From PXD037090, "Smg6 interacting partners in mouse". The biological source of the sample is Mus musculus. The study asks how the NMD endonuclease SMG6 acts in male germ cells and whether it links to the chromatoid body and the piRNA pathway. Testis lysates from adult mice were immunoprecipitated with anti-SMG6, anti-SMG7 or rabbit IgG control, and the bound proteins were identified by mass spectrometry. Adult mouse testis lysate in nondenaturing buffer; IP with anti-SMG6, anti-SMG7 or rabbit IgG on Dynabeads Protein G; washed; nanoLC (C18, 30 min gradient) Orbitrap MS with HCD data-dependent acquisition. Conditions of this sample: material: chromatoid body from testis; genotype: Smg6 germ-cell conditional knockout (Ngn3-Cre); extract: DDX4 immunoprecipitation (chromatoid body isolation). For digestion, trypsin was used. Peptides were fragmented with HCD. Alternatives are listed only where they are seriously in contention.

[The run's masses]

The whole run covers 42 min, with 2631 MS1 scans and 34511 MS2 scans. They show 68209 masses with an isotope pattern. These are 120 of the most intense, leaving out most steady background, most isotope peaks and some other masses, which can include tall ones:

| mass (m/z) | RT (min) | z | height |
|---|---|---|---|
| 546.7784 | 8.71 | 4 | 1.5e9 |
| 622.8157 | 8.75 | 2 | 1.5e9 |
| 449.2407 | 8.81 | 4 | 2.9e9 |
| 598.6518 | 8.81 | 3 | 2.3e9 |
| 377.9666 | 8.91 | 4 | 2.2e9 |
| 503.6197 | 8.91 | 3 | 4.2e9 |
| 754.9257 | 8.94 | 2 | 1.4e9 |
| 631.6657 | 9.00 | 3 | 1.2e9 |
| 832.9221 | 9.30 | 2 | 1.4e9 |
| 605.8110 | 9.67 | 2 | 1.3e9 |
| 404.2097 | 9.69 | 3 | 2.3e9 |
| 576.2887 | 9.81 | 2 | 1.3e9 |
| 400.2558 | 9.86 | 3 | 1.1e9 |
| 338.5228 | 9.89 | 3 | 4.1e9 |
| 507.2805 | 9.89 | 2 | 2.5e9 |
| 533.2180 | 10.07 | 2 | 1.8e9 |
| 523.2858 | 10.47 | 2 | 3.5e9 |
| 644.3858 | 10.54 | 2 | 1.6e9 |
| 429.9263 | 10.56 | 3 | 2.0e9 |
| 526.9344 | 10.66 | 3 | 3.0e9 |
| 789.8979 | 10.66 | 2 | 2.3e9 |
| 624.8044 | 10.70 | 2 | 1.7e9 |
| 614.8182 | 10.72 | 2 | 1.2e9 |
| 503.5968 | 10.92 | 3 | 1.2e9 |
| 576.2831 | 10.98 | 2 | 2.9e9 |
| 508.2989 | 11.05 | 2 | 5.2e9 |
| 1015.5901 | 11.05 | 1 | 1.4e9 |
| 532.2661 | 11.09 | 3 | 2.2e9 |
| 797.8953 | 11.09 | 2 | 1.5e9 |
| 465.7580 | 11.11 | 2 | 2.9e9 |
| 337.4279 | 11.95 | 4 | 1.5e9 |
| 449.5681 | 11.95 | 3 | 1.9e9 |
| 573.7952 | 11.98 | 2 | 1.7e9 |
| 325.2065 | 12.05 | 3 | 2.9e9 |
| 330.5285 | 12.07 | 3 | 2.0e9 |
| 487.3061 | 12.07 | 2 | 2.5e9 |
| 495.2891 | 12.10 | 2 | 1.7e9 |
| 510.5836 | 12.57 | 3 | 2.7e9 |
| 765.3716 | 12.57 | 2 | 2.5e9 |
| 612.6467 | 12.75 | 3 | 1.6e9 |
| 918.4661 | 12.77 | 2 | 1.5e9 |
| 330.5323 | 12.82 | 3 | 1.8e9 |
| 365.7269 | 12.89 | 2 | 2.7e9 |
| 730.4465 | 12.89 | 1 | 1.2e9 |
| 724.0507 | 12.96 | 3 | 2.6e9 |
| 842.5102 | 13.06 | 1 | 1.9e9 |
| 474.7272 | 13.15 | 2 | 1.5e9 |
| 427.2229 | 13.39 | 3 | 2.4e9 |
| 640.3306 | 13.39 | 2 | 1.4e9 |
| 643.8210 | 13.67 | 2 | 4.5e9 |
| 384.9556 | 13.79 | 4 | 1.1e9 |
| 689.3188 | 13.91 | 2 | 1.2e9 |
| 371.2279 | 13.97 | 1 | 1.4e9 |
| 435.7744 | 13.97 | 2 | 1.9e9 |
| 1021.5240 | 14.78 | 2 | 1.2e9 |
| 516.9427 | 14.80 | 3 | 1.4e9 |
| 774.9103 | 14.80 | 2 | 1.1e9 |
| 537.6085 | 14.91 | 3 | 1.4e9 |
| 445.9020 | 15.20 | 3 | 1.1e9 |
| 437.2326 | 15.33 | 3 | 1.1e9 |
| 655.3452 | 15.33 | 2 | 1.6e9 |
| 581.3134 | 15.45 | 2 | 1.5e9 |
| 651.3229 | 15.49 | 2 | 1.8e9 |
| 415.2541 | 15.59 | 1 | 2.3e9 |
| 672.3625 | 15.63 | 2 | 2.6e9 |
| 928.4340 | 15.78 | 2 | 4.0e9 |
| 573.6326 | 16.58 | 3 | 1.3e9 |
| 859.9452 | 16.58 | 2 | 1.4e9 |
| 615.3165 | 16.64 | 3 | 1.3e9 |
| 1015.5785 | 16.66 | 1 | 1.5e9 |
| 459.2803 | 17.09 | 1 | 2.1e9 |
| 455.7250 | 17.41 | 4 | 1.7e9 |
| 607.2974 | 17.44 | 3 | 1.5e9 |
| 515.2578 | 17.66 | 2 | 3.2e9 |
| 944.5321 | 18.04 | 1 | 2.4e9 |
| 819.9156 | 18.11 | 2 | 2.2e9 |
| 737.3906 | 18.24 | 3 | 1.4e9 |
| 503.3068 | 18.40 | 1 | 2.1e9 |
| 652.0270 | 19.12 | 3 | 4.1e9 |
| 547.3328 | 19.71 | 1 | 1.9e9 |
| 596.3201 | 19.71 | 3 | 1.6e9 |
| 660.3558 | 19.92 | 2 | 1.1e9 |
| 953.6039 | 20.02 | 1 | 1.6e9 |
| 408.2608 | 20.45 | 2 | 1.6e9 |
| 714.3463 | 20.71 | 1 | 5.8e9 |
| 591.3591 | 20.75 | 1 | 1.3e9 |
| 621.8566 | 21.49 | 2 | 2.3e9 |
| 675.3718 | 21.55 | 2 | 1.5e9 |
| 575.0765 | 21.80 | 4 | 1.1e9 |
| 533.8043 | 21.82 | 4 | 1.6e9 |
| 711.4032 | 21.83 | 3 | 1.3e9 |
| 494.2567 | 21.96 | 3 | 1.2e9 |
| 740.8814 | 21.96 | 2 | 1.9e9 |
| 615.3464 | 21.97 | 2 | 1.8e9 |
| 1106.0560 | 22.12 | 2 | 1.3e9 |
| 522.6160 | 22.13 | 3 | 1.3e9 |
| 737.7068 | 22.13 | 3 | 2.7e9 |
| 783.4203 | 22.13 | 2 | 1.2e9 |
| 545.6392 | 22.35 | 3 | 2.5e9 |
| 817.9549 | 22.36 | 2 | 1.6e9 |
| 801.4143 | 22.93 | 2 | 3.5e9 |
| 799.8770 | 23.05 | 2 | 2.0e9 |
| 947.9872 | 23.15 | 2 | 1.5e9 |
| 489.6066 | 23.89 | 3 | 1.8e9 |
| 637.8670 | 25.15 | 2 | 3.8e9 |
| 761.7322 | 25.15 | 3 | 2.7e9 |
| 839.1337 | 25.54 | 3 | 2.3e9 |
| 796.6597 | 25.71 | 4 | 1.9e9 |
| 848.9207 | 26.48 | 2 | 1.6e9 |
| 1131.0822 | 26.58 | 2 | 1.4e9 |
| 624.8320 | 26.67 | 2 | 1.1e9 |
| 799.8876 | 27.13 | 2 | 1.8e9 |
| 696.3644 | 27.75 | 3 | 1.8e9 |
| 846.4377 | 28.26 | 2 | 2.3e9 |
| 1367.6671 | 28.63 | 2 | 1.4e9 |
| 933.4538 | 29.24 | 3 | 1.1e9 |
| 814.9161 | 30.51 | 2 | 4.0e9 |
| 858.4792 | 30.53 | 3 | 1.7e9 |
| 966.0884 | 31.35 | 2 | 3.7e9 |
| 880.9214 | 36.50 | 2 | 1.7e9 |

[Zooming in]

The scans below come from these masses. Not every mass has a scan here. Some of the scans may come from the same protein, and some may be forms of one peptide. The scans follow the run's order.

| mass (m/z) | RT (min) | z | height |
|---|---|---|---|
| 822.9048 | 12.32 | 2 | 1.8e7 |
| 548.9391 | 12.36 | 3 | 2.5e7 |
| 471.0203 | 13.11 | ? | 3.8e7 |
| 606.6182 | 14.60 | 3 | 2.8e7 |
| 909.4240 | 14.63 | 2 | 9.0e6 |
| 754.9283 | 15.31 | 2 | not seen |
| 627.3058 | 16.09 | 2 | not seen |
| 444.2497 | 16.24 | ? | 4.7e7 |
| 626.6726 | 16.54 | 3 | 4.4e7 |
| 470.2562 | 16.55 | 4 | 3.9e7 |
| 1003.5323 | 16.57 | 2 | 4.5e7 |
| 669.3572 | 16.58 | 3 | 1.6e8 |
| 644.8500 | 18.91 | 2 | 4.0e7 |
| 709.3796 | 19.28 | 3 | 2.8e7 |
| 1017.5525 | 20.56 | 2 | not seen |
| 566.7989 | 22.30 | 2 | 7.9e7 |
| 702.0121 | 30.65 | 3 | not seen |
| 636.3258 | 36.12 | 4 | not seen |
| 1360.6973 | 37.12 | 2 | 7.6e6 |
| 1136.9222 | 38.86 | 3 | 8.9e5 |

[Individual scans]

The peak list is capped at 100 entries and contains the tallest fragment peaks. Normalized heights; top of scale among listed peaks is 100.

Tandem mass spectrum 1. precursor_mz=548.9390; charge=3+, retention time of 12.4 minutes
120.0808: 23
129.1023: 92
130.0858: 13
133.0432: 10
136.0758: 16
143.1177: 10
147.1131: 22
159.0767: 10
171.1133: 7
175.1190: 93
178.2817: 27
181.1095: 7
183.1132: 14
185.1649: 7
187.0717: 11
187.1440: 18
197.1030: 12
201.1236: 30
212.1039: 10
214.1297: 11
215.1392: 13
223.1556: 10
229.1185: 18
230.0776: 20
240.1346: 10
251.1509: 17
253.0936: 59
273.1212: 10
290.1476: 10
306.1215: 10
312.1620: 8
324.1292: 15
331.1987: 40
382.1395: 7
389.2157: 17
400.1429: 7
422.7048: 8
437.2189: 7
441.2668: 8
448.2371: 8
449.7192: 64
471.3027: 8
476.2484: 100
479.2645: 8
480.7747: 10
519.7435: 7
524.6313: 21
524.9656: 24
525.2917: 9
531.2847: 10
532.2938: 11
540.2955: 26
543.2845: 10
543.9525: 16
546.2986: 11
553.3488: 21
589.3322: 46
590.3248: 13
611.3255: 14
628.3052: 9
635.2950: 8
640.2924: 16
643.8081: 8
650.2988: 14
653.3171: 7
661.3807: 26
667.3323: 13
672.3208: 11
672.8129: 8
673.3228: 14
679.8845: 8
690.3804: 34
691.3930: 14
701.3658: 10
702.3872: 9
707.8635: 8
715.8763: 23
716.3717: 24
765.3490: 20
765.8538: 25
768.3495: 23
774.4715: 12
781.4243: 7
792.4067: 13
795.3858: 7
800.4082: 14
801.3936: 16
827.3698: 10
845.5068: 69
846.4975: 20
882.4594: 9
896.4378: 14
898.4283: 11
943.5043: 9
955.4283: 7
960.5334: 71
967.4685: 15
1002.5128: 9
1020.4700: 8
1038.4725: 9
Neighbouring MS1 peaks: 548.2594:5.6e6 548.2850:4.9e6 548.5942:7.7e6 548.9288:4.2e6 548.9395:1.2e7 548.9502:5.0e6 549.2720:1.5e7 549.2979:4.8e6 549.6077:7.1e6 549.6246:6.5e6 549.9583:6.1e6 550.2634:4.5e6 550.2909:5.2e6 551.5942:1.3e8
Assigned peaks:
175.1190: y1 +R
290.1476: y2 +D
389.2157: y3 +V
476.2484: y4 +S
589.3322: y5 +I
690.3804: y6 +T
229.1185: b2 +VE
479.2645: b4 +LH
240.1346: b4^2
827.3698: b7 +STC(cam)
955.4283: b8 +Q
273.1212: y2-NH3
1038.4725: b9-H2O
519.7435: b9-H2O^2
201.1236: a2
133.0432: Imm-C(cam)
Peptide call: VELHSTC(cam)QTISVDR [secure, 99%]
Protein: Transcription elongation factor SPT5 (Supt5h, O55201)

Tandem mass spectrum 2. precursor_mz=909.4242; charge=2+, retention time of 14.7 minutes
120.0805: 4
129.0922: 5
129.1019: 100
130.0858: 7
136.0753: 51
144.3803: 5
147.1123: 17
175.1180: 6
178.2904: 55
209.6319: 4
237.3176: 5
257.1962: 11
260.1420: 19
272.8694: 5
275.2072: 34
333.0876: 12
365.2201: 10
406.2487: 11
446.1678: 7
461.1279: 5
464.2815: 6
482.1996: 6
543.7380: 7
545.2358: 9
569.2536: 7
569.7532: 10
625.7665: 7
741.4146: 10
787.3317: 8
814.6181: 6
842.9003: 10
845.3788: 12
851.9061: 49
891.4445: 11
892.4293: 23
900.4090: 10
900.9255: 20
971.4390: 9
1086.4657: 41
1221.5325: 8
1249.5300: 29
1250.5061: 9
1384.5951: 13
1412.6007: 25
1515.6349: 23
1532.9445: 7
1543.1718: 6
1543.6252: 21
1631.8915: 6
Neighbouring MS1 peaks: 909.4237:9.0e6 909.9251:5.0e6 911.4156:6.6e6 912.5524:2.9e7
Assigned peaks:
147.1123: y1 +K
275.2072: y2 +K
406.2487: y3 +M
851.9061: y13^2
900.4090: b7
1086.4657: b9 +GE
543.7380: b9^2
1249.5300: b10 +Y
1412.6007: b11 +Y
1543.6252: b12 +M
129.1019: y1-H2O
130.0858: y1-NH3
257.1962: y2-H2O
842.9003: y13-H2O^2
1221.5325: a10
1384.5951: a11
1515.6349: a12
260.1420: internal-MK
136.0753: Imm-Y
Peptide call: DQREEELGEYYMKK [secure, 99%]
Protein: Transcription elongation factor SPT5 (Supt5h, O55201)

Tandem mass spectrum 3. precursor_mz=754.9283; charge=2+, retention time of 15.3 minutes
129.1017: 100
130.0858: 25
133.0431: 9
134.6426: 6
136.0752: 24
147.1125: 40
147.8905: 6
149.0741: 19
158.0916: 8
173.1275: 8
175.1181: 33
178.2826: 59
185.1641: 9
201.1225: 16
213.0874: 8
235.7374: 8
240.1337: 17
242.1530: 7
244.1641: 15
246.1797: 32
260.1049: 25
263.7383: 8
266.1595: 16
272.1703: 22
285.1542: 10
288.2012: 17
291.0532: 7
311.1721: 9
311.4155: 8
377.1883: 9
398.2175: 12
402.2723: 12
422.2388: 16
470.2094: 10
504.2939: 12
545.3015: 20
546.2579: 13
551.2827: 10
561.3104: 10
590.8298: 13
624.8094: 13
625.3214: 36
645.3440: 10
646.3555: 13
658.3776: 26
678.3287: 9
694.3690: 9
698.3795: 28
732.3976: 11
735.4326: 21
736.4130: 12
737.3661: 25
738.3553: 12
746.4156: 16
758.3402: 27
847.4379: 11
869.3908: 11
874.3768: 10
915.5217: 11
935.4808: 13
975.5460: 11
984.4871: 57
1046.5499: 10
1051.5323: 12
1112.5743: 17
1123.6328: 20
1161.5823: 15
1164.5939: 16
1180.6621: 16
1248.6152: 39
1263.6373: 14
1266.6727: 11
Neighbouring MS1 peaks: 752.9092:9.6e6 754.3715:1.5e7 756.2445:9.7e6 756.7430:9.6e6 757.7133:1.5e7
Assigned peaks:
147.1125: y1 +K
246.1797: y2 +V
402.2723: y4 +GV
735.4326: y7 +GYI
1123.6328: y10 +PYK
1180.6621: y11 +G
590.8298: y11^2
698.3795: y13^2 +SQ
201.1225: b2 +IS
1164.5939: b11
1263.6373: b12 +V
129.1017: y1-H2O
130.0858: y1-NH3
646.3555: y12-NH3^2
311.1721: b3-H2O
173.1275: a2
746.4156: precursor-NH3^2
136.0752: Imm-Y
Peptide call: ISQGPYKGYIGVVK [secure, 99%]
Protein: Transcription elongation factor SPT5 (Supt5h, O55201)

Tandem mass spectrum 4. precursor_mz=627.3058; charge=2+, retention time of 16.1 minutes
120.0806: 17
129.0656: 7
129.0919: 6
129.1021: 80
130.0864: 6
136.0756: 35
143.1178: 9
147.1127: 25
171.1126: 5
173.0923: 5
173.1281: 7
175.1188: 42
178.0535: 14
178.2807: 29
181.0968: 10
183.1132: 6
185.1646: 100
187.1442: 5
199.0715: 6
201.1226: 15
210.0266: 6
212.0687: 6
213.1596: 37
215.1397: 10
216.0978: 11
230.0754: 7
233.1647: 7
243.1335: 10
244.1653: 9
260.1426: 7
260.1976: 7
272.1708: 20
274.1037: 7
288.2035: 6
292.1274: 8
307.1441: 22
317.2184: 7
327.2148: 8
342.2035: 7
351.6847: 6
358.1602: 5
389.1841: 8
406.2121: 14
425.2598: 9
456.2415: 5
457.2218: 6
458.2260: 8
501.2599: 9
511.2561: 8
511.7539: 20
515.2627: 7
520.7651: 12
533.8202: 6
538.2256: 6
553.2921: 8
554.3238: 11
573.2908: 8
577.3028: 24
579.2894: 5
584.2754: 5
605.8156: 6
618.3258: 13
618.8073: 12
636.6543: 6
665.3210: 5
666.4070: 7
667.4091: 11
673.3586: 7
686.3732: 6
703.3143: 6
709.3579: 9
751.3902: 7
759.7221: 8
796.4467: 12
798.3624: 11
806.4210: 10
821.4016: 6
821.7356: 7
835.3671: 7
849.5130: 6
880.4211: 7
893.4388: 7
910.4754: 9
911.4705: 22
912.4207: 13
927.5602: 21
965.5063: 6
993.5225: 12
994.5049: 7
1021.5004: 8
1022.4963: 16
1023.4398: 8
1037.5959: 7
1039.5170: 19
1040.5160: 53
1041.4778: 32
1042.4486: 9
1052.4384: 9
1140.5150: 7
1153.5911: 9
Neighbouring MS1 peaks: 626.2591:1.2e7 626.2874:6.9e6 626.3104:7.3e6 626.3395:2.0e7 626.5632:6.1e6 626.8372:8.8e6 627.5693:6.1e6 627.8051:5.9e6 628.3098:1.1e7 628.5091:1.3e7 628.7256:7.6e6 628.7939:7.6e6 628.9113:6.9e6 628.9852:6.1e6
Assigned peaks:
147.1127: y1 +K
307.1441: y2 +C(cam)
406.2121: y3 +V
798.3624: y7
1140.5150: y10 +VEN
213.1596: b2 +LV
342.2035: b3 +E
456.2415: b4 +N
129.1021: y1-H2O
130.0864: y1-NH3
389.1841: y3-NH3
1023.4398: y9-H2O
185.1646: a2
120.0806: Imm-F
Peptide call: LVENGGMFVC(cam)K [secure, 99%]
Protein: Transcription elongation factor SPT5 (Supt5h, O55201)

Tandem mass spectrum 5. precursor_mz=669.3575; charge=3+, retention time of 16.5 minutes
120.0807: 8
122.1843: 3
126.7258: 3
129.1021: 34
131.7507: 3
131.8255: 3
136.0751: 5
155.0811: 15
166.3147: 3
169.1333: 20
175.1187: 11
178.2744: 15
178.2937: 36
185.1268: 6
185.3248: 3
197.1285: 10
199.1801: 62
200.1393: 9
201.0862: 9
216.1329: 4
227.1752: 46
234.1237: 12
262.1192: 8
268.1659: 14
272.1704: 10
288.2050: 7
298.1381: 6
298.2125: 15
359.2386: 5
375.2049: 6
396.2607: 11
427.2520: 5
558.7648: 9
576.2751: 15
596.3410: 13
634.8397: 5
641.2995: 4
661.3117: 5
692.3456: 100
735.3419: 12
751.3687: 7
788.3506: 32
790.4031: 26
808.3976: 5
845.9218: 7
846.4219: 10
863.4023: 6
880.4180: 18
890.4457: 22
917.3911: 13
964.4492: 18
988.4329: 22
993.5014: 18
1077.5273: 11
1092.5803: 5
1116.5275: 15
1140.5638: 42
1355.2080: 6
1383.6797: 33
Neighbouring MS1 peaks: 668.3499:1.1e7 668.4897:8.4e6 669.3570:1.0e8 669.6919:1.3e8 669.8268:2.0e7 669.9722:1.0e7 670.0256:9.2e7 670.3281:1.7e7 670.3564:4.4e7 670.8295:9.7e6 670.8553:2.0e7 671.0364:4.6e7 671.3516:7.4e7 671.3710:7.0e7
Assigned peaks:
175.1187: y1 +R
576.2751: y5
788.3506: y7 +PD
917.3911: y8 +E
988.4329: y9 +A
1116.5275: y10 +K
558.7648: y10^2
1383.6797: y13 +PGI
692.3456: y13^2
790.4031: y15^2 +PV
890.4457: y17^2 +AE
227.1752: b2 +LL
298.2125: b3 +A
427.2520: b4 +E
845.9218: y16-H2O^2
846.4219: y16-NH3^2
199.1801: a2
155.0811: internal-PG
169.1333: internal-PV-CO
185.1268: internal-LA
197.1285: internal-PV
200.1393: internal-KA
201.0862: internal-AE
268.1659: internal-PGI
298.1381: internal-AEP
396.2607: internal-PGIK
596.3410: internal-PGIKAE
Peptide call: LLAEPVPGIKAEPDESNAR [secure, 99%]
Protein: Ubiquitin-conjugating enzyme E2 N (Ube2n, P61089)

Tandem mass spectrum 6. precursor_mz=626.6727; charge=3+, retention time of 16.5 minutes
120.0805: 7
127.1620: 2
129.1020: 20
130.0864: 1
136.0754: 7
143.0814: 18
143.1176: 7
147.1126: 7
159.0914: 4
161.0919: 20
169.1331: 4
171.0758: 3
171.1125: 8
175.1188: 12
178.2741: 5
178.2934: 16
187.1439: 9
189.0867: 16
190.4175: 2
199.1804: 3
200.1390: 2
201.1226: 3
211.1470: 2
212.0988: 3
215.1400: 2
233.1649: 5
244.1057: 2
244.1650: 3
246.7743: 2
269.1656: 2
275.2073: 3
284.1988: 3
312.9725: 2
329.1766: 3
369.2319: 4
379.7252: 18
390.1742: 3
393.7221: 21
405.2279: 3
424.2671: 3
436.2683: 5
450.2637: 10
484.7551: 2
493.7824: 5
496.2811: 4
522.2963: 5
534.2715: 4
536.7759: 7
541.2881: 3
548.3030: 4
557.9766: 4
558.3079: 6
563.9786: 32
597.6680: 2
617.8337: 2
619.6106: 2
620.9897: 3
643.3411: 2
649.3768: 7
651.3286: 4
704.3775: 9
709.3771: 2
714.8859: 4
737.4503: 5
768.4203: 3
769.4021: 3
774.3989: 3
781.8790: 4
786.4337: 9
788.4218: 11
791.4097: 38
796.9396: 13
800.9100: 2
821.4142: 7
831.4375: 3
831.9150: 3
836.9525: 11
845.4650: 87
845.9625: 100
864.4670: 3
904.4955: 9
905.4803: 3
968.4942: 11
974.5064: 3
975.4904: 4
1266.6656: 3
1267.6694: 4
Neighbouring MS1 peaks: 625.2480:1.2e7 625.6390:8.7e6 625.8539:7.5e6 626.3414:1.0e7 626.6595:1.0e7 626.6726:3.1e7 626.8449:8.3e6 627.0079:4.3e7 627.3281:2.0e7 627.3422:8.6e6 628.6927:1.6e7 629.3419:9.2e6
Assigned peaks:
175.1188: y1 +R
405.2279: y3 +MV
534.2715: y4 +E
704.3775: y6 +GL
791.4097: y7 +S
904.4955: y8 +L
1266.6656: y11 +PQH
796.9396: y14^2 +GLR
845.4650: y15^2 +P
563.9786: y15^3
189.0867: b2 +ST
788.4218: y14-NH3^2
836.9525: y15-NH3^2
171.0758: b2-H2O
161.0919: a2
424.2671: internal-PGLR
649.3768: internal-PGLRPQ
845.9625: y15^2 13C
1267.6694: y11 13C
Peptide call: STPGLRPQHLSGLEMVR [secure, 99%]
Protein: RNA 3'-terminal phosphate cyclase (RtcA, Q9D7H3)

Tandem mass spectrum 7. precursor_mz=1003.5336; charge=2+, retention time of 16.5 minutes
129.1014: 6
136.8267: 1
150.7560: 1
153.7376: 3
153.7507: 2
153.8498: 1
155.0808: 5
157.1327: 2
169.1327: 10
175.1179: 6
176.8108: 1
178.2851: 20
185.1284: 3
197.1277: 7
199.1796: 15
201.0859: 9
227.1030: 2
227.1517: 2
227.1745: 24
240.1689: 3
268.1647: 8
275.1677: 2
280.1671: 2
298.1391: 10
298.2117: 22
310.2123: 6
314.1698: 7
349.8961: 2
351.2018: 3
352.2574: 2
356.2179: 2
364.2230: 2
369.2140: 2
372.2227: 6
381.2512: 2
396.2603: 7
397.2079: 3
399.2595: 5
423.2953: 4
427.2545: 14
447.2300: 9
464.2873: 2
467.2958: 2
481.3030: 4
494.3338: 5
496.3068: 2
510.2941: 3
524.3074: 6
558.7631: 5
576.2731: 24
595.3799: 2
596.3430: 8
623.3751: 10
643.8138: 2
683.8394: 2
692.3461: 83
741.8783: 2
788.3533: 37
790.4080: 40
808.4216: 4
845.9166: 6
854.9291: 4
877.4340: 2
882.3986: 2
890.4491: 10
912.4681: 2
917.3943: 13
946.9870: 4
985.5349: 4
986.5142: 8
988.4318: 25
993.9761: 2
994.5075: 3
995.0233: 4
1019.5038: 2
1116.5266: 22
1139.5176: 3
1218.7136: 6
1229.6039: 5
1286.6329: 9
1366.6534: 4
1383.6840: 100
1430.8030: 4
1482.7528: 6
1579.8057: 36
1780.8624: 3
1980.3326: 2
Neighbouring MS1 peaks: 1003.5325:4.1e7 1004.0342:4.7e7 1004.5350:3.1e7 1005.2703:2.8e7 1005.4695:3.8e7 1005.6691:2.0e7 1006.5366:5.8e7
The same neutral mass as scan 5, in a different charge state and at about the same time. Recurring here: that scan's y8, y9, y10, y10^2, y13, y13^2, y15^2 and y17^2.
Assigned peaks:
175.1179: y1 +R
447.2300: y4 +SNA
576.2731: y5 +E
788.3533: y7 +PD
917.3943: y8 +E
988.4318: y9 +A
1116.5266: y10 +K
558.7631: y10^2
1229.6039: y11 +I
1286.6329: y12 +G
643.8138: y12^2
1383.6840: y13 +P
692.3461: y13^2
1482.7528: y14 +V
741.8783: y14^2
1579.8057: y15 +P
790.4080: y15^2
854.9291: y16^2 +E
890.4491: y17^2 +A
946.9870: y18^2 +L
227.1745: b2 +LL
298.2117: b3 +A
427.2545: b4 +E
524.3074: b5 +P
623.3751: b6 +V
1218.7136: b12
1366.6534: y13-NH3
683.8394: y13-NH3^2
845.9166: y16-H2O^2
199.1796: a2
399.2595: a4
595.3799: a6
995.0233: precursor-NH3^2
155.0808: internal-PG
157.1327: internal-LA-CO
169.1327: internal-PV-CO
185.1284: internal-LA
197.1277: internal-PV
201.0859: internal-AE
227.1030: internal-EP
268.1647: internal-PGI
298.1391: internal-AEP
314.1698: internal-LAE
351.2018: internal-PVPG
396.2603: internal-PGIK
397.2079: internal-AEPV
464.2873: internal-PVPGI
467.2958: internal-PGIKA
596.3430: internal-PGIKAE
Peptide call: LLAEPVPGIKAEPDESNAR [secure, 99%]
Protein: Ubiquitin-conjugating enzyme E2 N (Ube2n, P61089)

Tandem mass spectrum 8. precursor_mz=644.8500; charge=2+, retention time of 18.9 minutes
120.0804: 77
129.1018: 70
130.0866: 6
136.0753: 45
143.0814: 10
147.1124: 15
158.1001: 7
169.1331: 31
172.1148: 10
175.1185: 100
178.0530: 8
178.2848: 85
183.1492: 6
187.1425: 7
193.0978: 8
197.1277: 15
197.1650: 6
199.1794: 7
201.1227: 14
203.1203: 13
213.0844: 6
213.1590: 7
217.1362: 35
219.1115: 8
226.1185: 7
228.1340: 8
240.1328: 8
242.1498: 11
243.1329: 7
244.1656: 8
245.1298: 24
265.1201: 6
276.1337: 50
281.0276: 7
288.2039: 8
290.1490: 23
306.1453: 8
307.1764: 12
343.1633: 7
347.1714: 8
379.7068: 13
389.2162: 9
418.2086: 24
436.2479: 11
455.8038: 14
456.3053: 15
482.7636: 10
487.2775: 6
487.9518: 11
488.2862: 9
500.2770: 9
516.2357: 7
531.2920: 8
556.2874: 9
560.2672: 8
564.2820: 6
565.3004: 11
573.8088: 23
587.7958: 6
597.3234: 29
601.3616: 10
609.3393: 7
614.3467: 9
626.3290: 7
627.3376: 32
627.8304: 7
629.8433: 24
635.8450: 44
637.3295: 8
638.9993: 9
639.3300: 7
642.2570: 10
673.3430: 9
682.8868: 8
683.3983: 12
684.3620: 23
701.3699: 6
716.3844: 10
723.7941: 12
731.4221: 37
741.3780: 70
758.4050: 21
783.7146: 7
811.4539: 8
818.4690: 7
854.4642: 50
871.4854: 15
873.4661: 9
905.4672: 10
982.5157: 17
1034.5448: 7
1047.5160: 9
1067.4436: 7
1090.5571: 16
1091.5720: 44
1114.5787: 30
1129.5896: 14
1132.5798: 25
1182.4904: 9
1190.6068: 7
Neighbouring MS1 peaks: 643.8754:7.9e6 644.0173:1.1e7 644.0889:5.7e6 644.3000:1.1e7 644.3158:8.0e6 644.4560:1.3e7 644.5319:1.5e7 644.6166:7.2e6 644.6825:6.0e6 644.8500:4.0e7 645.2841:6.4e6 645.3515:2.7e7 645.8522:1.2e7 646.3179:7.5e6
Assigned peaks:
175.1185: y1 +R
614.3467: y4 +PWR
758.4050: y6 +GS
379.7068: y6^2
871.4854: y7 +L
436.2479: y7^2
500.2770: y8^2 +Q
573.8088: y9^2 +F
143.0814: b2 +AA
290.1490: b3 +F
418.2086: b4 +Q
531.2920: b5 +L
1114.5787: b10
597.3234: y4-NH3
684.3620: y5-NH3
741.3780: y6-NH3
854.4642: y7-NH3
982.5157: y8-NH3
1129.5896: y9-NH3
565.3004: y9-NH3^2
635.8450: precursor-H2O^2
347.1714: internal-AFQ
389.2162: internal-FQL
120.0804: Imm-F
Peptide call: AAFQLGSPWRR [secure, 99%]
Protein: Aldehyde dehydrogenase, mitochondrial (Aldh2, P47738)

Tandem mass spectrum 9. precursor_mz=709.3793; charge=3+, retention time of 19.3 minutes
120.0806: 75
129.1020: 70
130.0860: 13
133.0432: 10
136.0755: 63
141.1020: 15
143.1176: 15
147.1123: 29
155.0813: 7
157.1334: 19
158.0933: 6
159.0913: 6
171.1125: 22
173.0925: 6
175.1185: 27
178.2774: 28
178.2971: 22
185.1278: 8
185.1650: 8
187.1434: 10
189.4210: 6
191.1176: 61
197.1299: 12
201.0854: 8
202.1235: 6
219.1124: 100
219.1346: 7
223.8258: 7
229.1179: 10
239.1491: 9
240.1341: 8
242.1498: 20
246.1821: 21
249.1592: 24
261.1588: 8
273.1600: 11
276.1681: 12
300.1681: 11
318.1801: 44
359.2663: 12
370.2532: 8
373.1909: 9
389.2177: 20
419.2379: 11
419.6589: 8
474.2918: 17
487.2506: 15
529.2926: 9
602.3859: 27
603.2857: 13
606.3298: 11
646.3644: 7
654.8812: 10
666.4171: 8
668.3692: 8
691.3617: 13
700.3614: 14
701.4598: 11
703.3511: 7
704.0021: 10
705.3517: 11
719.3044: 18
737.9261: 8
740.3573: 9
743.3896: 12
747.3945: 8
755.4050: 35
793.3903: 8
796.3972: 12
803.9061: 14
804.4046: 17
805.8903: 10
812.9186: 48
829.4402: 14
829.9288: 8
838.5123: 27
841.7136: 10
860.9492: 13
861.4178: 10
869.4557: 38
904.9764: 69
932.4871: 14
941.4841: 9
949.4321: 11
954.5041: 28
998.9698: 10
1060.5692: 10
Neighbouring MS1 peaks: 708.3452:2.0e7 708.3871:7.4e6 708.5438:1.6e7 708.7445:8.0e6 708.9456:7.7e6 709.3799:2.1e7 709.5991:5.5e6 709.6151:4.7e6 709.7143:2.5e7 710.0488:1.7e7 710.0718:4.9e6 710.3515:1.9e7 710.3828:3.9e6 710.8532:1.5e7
Assigned peaks:
147.1123: y1 +K
246.1821: y2 +V
359.2663: y3 +I
474.2918: y4 +D
602.3859: y5 +K
701.4598: y6 +V
838.5123: y7 +H
755.4050: y13^2
812.9186: y14^2 +D
869.4557: y15^2 +L
904.9764: y16^2 +A
954.5041: y17^2 +V
219.1124: b2 +FA
318.1801: b3 +V
389.2177: b4 +A
129.1020: y1-H2O
130.0860: y1-NH3
803.9061: y14-H2O^2
804.4046: y14-NH3^2
860.9492: y15-NH3^2
300.1681: b3-H2O
191.1176: a2
143.1176: internal-AV-CO
157.1334: internal-AL-CO
171.1125: internal-AV
185.1278: internal-AL
229.1179: internal-LD
242.1498: internal-AVA
120.0806: Imm-F
Peptide call: FAVALDSDQNNIHVKDIVK [secure, 99%]
Protein: Transcription elongation factor SPT5 (Supt5h, O55201)

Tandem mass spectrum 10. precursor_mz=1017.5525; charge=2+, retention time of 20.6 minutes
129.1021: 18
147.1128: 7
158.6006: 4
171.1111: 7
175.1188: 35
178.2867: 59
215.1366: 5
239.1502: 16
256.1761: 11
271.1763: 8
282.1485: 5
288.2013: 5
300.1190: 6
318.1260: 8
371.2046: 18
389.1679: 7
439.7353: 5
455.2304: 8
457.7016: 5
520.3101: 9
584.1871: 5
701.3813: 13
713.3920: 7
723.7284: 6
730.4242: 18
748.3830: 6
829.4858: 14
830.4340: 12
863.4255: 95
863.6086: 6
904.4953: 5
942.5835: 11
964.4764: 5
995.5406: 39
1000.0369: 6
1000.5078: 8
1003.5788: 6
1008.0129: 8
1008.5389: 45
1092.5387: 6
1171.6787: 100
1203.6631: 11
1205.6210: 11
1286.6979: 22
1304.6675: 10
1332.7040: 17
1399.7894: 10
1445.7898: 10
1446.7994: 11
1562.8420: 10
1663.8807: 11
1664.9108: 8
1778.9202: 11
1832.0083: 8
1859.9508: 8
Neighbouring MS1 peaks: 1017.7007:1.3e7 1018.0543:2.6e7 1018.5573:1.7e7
Assigned peaks:
175.1188: y1 +R
288.2013: y2 +I
730.4242: y7
829.4858: y8 +V
942.5835: y9 +I
1171.6787: y11 +TQ
1286.6979: y12 +D
1399.7894: y13 +L
1562.8420: y14 +Y
1663.8807: y15 +T
1778.9202: y16 +D
256.1761: b2 +VR
371.2046: b3 +D
863.4255: b7
964.4764: b8 +T
1092.5387: b9 +Q
1205.6210: b10 +I
1304.6675: b11 +V
1859.9508: b17
271.1763: y2-NH3
713.3920: y7-NH3
239.1502: b2-NH3
455.2304: b4-NH3
1008.5389: precursor-H2O^2
Peptide call: VRDTYLDTQIVGQTGVIR [secure, 99%]
Protein: Transcription elongation factor SPT5 (Supt5h, O55201)

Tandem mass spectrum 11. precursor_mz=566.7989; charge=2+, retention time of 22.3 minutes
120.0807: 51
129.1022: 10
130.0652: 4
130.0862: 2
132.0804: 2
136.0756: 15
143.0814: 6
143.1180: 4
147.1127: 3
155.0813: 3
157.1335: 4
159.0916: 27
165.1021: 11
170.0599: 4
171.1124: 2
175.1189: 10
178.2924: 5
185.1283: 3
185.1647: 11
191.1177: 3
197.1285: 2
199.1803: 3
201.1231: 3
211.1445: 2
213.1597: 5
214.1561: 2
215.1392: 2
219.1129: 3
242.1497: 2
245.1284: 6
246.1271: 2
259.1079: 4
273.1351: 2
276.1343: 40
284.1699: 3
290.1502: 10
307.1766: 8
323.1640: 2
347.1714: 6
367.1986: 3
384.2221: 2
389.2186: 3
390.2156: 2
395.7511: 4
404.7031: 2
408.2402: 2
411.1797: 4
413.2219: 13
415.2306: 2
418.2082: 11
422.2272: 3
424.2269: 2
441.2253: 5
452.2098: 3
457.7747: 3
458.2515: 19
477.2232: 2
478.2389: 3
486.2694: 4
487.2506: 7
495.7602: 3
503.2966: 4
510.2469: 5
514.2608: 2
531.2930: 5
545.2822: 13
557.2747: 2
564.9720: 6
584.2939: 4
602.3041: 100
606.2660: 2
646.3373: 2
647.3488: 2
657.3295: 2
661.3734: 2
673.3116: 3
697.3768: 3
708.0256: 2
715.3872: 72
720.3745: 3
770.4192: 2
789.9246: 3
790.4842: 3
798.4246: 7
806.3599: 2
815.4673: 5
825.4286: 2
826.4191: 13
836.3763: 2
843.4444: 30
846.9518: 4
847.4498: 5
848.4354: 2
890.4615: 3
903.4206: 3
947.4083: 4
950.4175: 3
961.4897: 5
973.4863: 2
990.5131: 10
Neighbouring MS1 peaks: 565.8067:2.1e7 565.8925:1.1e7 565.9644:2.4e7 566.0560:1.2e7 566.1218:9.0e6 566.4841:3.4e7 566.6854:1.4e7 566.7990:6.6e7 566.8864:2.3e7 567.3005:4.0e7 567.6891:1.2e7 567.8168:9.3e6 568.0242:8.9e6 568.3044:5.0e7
Compared with scan 8, the neutral mass is about 156.10 Da lighter. Shared peaks include scan 8's b2, b3, b4, b5 and y1. Shifted by that mass, divided by the ion's charge: that scan's y4 to 458.2515 (y3 here), y6 to 602.3041 (y5 here), y7 to 715.3872 (y6 here), y8^2 to 422.2272 (y7^2 here), y9^2 to 495.7602 (y8^2 here).
Assigned peaks:
175.1189: y1 +R
458.2515: y3 +PW
545.2822: y4 +S
602.3041: y5 +G
715.3872: y6 +L
843.4444: y7 +Q
422.2272: y7^2
990.5131: y8 +F
495.7602: y8^2
143.0814: b2 +AA
290.1502: b3 +F
418.2082: b4 +Q
531.2930: b5 +L
441.2253: y3-NH3
584.2939: y5-H2O
697.3768: y6-H2O
825.4286: y7-H2O
826.4191: y7-NH3
413.2219: y7-H2O^2
973.4863: y8-NH3
487.2506: y8-NH3^2
514.2608: b5-NH3
657.3295: b7-H2O
390.2156: a4
503.2966: a5
143.1180: internal-LG-CO
171.1124: internal-LG
191.1177: internal-AF-CO
214.1561: internal-QL-CO
219.1129: internal-AF
242.1497: internal-QL
276.1343: internal-FQ
347.1714: internal-AFQ
389.2186: internal-FQL
120.0807: Imm-F
159.0916: Imm-W
Peptide call: AAFQLGSPWR [secure, 99%]
Protein: Aldehyde dehydrogenase, mitochondrial (Aldh2, P47738)
Another precursor seems to contribute: LC(cam)HVYYNWPGVIRVPAPC(cam)QYAHK (5+, m/z 566.48): y1 147.1127, y2 284.1699, b3 411.1797, b4 510.2469, b5 673.3116, y6 806.3599, b6 836.3763, b7 950.4175

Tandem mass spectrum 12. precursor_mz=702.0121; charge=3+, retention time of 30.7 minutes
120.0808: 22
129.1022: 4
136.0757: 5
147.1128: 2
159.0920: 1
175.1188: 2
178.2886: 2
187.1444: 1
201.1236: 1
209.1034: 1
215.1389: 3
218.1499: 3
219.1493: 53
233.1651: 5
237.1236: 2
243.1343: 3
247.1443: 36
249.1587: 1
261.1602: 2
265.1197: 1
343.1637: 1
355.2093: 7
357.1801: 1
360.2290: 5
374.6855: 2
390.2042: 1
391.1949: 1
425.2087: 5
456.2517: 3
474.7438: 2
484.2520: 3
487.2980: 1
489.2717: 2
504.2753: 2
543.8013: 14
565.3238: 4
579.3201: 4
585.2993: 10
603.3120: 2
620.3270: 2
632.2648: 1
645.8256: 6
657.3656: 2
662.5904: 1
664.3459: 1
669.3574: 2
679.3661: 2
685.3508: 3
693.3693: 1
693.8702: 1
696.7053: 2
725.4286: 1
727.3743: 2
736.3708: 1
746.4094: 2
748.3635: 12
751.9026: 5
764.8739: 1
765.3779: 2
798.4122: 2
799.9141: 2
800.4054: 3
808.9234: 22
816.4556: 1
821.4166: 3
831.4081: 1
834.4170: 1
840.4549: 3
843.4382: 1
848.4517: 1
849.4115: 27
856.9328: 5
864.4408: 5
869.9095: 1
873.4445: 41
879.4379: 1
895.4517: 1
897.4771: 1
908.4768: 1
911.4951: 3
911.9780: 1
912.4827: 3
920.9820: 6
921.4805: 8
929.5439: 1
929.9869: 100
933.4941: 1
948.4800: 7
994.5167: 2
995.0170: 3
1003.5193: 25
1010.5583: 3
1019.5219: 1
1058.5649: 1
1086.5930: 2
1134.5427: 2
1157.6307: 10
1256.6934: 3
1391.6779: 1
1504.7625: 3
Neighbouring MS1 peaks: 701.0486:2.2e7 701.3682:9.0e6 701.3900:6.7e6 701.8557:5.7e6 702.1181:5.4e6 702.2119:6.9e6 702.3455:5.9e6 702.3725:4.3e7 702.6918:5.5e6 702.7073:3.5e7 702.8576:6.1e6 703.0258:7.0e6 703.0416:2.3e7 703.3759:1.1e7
Assigned peaks: no ion series assigned
Peptide call: no peptide assigned
Part of the spectrum fits: VFLENVIRDAVTYTEHAK (3+, m/z 702.37): y1 147.1128, y2 218.1499, b2 247.1443, y3 355.2093, b3 360.2290, y4 484.2520, b4 489.2717, y5 585.2993, b5 603.3120, y6 748.3635, y7 849.4115, y8 948.4800, y9 1019.5219, b9 1086.5930, y10 1134.5427, b10 1157.6307, b11 1256.6934

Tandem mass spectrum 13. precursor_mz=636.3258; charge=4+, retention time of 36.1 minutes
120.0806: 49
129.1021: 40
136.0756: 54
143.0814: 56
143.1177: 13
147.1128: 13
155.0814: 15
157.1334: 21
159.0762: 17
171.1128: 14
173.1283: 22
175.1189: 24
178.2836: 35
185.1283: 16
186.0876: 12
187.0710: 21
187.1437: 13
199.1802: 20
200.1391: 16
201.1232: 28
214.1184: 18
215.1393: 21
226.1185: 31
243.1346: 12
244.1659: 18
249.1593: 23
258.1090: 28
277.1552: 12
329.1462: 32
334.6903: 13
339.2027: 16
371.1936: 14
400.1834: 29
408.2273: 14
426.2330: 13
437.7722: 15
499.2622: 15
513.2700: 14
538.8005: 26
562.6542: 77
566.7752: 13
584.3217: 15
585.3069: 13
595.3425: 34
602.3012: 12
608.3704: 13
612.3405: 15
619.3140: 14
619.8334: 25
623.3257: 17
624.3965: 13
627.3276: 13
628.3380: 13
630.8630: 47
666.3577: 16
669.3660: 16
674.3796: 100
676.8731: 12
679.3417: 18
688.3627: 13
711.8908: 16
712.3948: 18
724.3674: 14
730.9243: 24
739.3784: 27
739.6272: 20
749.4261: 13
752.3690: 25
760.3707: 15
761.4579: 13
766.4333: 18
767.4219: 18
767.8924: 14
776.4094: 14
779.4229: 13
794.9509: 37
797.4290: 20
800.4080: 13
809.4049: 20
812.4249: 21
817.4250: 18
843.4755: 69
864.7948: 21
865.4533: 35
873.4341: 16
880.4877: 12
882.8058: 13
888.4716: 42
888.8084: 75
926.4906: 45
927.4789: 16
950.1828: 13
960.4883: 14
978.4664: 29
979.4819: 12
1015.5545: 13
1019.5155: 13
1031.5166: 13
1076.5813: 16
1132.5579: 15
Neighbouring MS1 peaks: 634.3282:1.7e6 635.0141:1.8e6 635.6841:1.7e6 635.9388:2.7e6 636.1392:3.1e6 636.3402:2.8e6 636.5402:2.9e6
Assigned peaks:
147.1128: y1 +K
760.3707: y6
873.4341: y7 +L
960.4883: y8 +S
1031.5166: y9 +A
1132.5579: y10 +T
566.7752: y10^2
623.3257: y11^2 +L
752.3690: y13^2 +EE
499.2622: b4
612.3405: b5 +L
669.3660: b6 +G
797.4290: b7 +Q
129.1021: y1-H2O
679.3417: y12-NH3^2
800.4080: y14-NH3^2
120.0806: b2-NH3^2
779.4229: b7-H2O
Peptide call: VRDQLGQELEELTASLFEEAHK [probable, 90%]
Protein: RAB3A interacting protein (Rab3ip, A0A1W2P7K6)

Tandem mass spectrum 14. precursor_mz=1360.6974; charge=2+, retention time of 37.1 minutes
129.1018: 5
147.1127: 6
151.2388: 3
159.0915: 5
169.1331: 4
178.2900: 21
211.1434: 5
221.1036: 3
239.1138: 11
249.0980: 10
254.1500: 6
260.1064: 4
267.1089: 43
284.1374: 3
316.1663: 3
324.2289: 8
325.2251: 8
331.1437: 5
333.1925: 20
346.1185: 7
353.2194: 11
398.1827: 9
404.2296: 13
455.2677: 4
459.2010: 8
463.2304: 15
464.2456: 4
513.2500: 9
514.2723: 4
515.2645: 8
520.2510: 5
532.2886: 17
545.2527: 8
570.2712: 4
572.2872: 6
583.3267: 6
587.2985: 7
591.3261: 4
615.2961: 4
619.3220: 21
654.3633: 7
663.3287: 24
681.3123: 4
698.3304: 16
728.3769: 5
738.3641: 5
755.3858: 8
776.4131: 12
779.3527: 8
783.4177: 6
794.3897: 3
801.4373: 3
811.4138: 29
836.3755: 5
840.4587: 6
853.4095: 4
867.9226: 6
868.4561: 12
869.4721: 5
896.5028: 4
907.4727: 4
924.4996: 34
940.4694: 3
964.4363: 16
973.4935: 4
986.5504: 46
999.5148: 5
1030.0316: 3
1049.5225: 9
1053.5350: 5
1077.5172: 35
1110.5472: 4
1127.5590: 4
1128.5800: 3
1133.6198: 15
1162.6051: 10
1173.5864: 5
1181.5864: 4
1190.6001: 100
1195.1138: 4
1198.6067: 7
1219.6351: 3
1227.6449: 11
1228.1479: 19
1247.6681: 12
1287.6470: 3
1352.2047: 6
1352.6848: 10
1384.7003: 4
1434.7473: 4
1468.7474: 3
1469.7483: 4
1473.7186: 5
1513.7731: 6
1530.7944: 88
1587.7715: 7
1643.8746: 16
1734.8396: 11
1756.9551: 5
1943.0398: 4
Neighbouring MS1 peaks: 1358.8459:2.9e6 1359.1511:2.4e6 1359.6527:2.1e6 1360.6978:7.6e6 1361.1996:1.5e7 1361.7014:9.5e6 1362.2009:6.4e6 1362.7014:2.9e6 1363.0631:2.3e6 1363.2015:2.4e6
Assigned peaks:
147.1127: y1 +K
333.1925: y2 +W
404.2296: y3 +A
532.2886: y4 +Q
663.3287: y5 +M
776.4131: y6 +L
986.5504: y8 +PL
1133.6198: y9 +F
1247.6681: y10 +N
1530.7944: y12 +PW
1643.8746: y13 +I
1756.9551: y14 +I
1227.6449: y21^2
267.1089: b2 +HE
463.2304: b4 +PV
520.2510: b5 +G
619.3220: b6 +V
779.3527: b7 +C(cam)
836.3755: b8 +G
964.4363: b9 +Q
1077.5172: b10 +I
1190.6001: b11 +I
1287.6470: b12 +P
1473.7186: b13 +W
1587.7715: b14 +N
794.3897: b14^2
1734.8396: b15 +F
867.9226: b15^2
129.1018: y1-H2O
316.1663: y2-NH3
515.2645: y4-NH3
1513.7731: y12-NH3
249.0980: b2-H2O
239.1138: a2
591.3261: a6
1049.5225: a10
1162.6051: a11
211.1434: internal-IP
254.1500: internal-PVG
260.1064: internal-VC(cam)
284.1374: internal-PW
324.2289: internal-IIP
331.1437: internal-MQA
346.1185: internal-C(cam)GQ
353.2194: internal-PVGV
398.1827: internal-PWN
455.2677: internal-PLLM
459.2010: internal-C(cam)GQI
513.2500: internal-PVGVC(cam)
545.2527: internal-PWNF
570.2712: internal-PVGVC(cam)G
583.3267: internal-PLLMQ
654.3633: internal-PLLMQA
755.3858: internal-PWNFPL
159.0915: Imm-W
1228.1479: y21^2 13C
Peptide call: HEPVGVC(cam)GQIIPWNFPLLMQAWK [secure, 99%]
Protein: Aldehyde dehydrogenase, mitochondrial (Aldh2, P47738)

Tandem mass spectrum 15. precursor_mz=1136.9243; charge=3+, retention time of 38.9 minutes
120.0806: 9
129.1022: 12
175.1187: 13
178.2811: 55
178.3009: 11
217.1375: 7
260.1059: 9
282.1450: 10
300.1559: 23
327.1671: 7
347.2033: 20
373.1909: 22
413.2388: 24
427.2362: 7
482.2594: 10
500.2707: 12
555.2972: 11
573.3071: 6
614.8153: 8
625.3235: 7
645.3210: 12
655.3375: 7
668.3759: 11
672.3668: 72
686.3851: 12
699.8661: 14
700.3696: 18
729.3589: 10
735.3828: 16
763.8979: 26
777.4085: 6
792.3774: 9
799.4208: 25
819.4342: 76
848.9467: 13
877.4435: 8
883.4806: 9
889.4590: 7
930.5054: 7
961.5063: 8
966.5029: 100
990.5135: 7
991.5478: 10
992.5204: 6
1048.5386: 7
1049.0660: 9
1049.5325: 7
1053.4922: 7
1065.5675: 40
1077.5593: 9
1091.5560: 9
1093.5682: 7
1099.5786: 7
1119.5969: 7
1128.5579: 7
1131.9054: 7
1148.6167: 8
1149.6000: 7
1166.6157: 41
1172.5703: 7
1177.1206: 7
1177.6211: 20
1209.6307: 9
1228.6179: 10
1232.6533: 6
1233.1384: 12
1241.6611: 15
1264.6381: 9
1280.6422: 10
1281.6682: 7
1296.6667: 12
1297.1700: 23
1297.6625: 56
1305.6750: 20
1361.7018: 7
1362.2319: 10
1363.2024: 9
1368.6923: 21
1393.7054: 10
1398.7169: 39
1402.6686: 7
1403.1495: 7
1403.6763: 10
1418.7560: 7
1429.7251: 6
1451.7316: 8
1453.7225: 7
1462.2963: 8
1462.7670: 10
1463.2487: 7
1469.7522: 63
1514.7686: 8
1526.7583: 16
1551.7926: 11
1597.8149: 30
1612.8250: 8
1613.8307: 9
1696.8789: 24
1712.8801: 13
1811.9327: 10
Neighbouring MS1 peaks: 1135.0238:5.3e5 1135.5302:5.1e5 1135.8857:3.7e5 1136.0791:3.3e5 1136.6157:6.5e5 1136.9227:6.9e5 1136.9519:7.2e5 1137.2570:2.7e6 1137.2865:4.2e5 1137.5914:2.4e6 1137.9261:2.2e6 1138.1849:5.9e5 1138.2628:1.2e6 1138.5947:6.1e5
Assigned peaks:
175.1187: y1 +R
347.2033: y3 +TA
672.3668: y6 +PLD
819.4342: y7 +F
966.5029: y8 +F
1065.5675: y9 +V
1166.6157: y10 +T
1297.6625: y11 +M
1368.6923: y12 +A
1712.8801: y16
1811.9327: y17 +V
300.1559: b3 +(ac)-ASV
413.2388: b4 +L
500.2707: b5 +S
792.3774: b7 +YE
1091.5560: b10 +SLV
1228.6179: b11 +H
614.8153: b11^2
1398.7169: b13 +AV
699.8661: b13^2
1469.7522: b14 +A
735.3828: b14^2
763.8979: b15^2 +G
1597.8149: b16 +A
799.4208: b16^2
1696.8789: b17 +V
848.9467: b17^2
655.3375: y6-NH3
1048.5386: y9-NH3
1148.6167: y10-H2O
1149.6000: y10-NH3
1280.6422: y11-NH3
1551.7926: y14-NH3
282.1450: b3-H2O
482.2594: b5-H2O
645.3210: b6-H2O
1451.7316: b14-H2O
961.5063: b20-H2O^2
120.0806: Imm-F
700.3696: b13^2 13C
Peptide call: (ac)-ASVLSYESLVHAVAGAVGSVTAMTVFFPLDTAR [secure, 99%]
Protein: Peroxisomal membrane protein PMP34 (Slc25a17, O70579)
Another precursor seems to contribute: LMQLSLIQQGTVDGIVVVESGHLTLENC(cam)LLK (3+, m/z 1136.61): b3 373.1909, b5 573.3071, b6 686.3851, y14 1612.8250

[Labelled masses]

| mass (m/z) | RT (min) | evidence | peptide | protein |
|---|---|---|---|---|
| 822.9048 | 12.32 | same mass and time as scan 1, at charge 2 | VELHSTC(cam)QTISVDR | Supt5h |
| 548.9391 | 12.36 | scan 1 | VELHSTC(cam)QTISVDR | Supt5h |
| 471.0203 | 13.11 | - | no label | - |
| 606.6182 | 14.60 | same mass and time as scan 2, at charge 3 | DQREEELGEYYMKK | Supt5h |
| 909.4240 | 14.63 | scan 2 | DQREEELGEYYMKK | Supt5h |
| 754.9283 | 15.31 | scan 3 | ISQGPYKGYIGVVK | Supt5h |
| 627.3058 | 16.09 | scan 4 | LVENGGMFVC(cam)K | Supt5h |
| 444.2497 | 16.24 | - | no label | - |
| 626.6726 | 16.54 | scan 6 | STPGLRPQHLSGLEMVR | RtcA |
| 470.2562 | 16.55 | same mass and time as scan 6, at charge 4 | STPGLRPQHLSGLEMVR | RtcA |
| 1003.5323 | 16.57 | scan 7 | LLAEPVPGIKAEPDESNAR | Ube2n |
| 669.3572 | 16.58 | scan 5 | LLAEPVPGIKAEPDESNAR | Ube2n |
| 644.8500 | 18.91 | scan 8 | AAFQLGSPWRR | Aldh2 |
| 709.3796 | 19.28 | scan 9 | FAVALDSDQNNIHVKDIVK | Supt5h |
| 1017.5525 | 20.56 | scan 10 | VRDTYLDTQIVGQTGVIR | Supt5h |
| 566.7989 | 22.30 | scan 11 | AAFQLGSPWR | Aldh2 |
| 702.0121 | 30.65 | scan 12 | no label | - |
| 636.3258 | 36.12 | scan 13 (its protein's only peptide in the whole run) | VRDQLGQELEELTASLFEEAHK | Rab3ip (rests on one peptide) |
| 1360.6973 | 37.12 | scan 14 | HEPVGVC(cam)GQIIPWNFPLLMQAWK | Aldh2 |
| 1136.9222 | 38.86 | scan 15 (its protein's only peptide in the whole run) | (ac)-ASVLSYESLVHAVAGAVGSVTAMTVFFPLDTAR | Slc25a17 (rests on one peptide) |

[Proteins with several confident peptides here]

- Scans 1, 2, 3, 4, 9 and 10: 6 peptides of Transcription elongation factor SPT5 (Supt5h, O55201). These scans cover residues 129-142, 581-599, 627-637, 706-719, 728-741 and 982-999 of its 1082 residues.
- Scans 8, 11 and 14: 3 peptides of Aldehyde dehydrogenase, mitochondrial (Aldh2, P47738). These scans cover residues 87-97 and 175-197 of its 519 residues.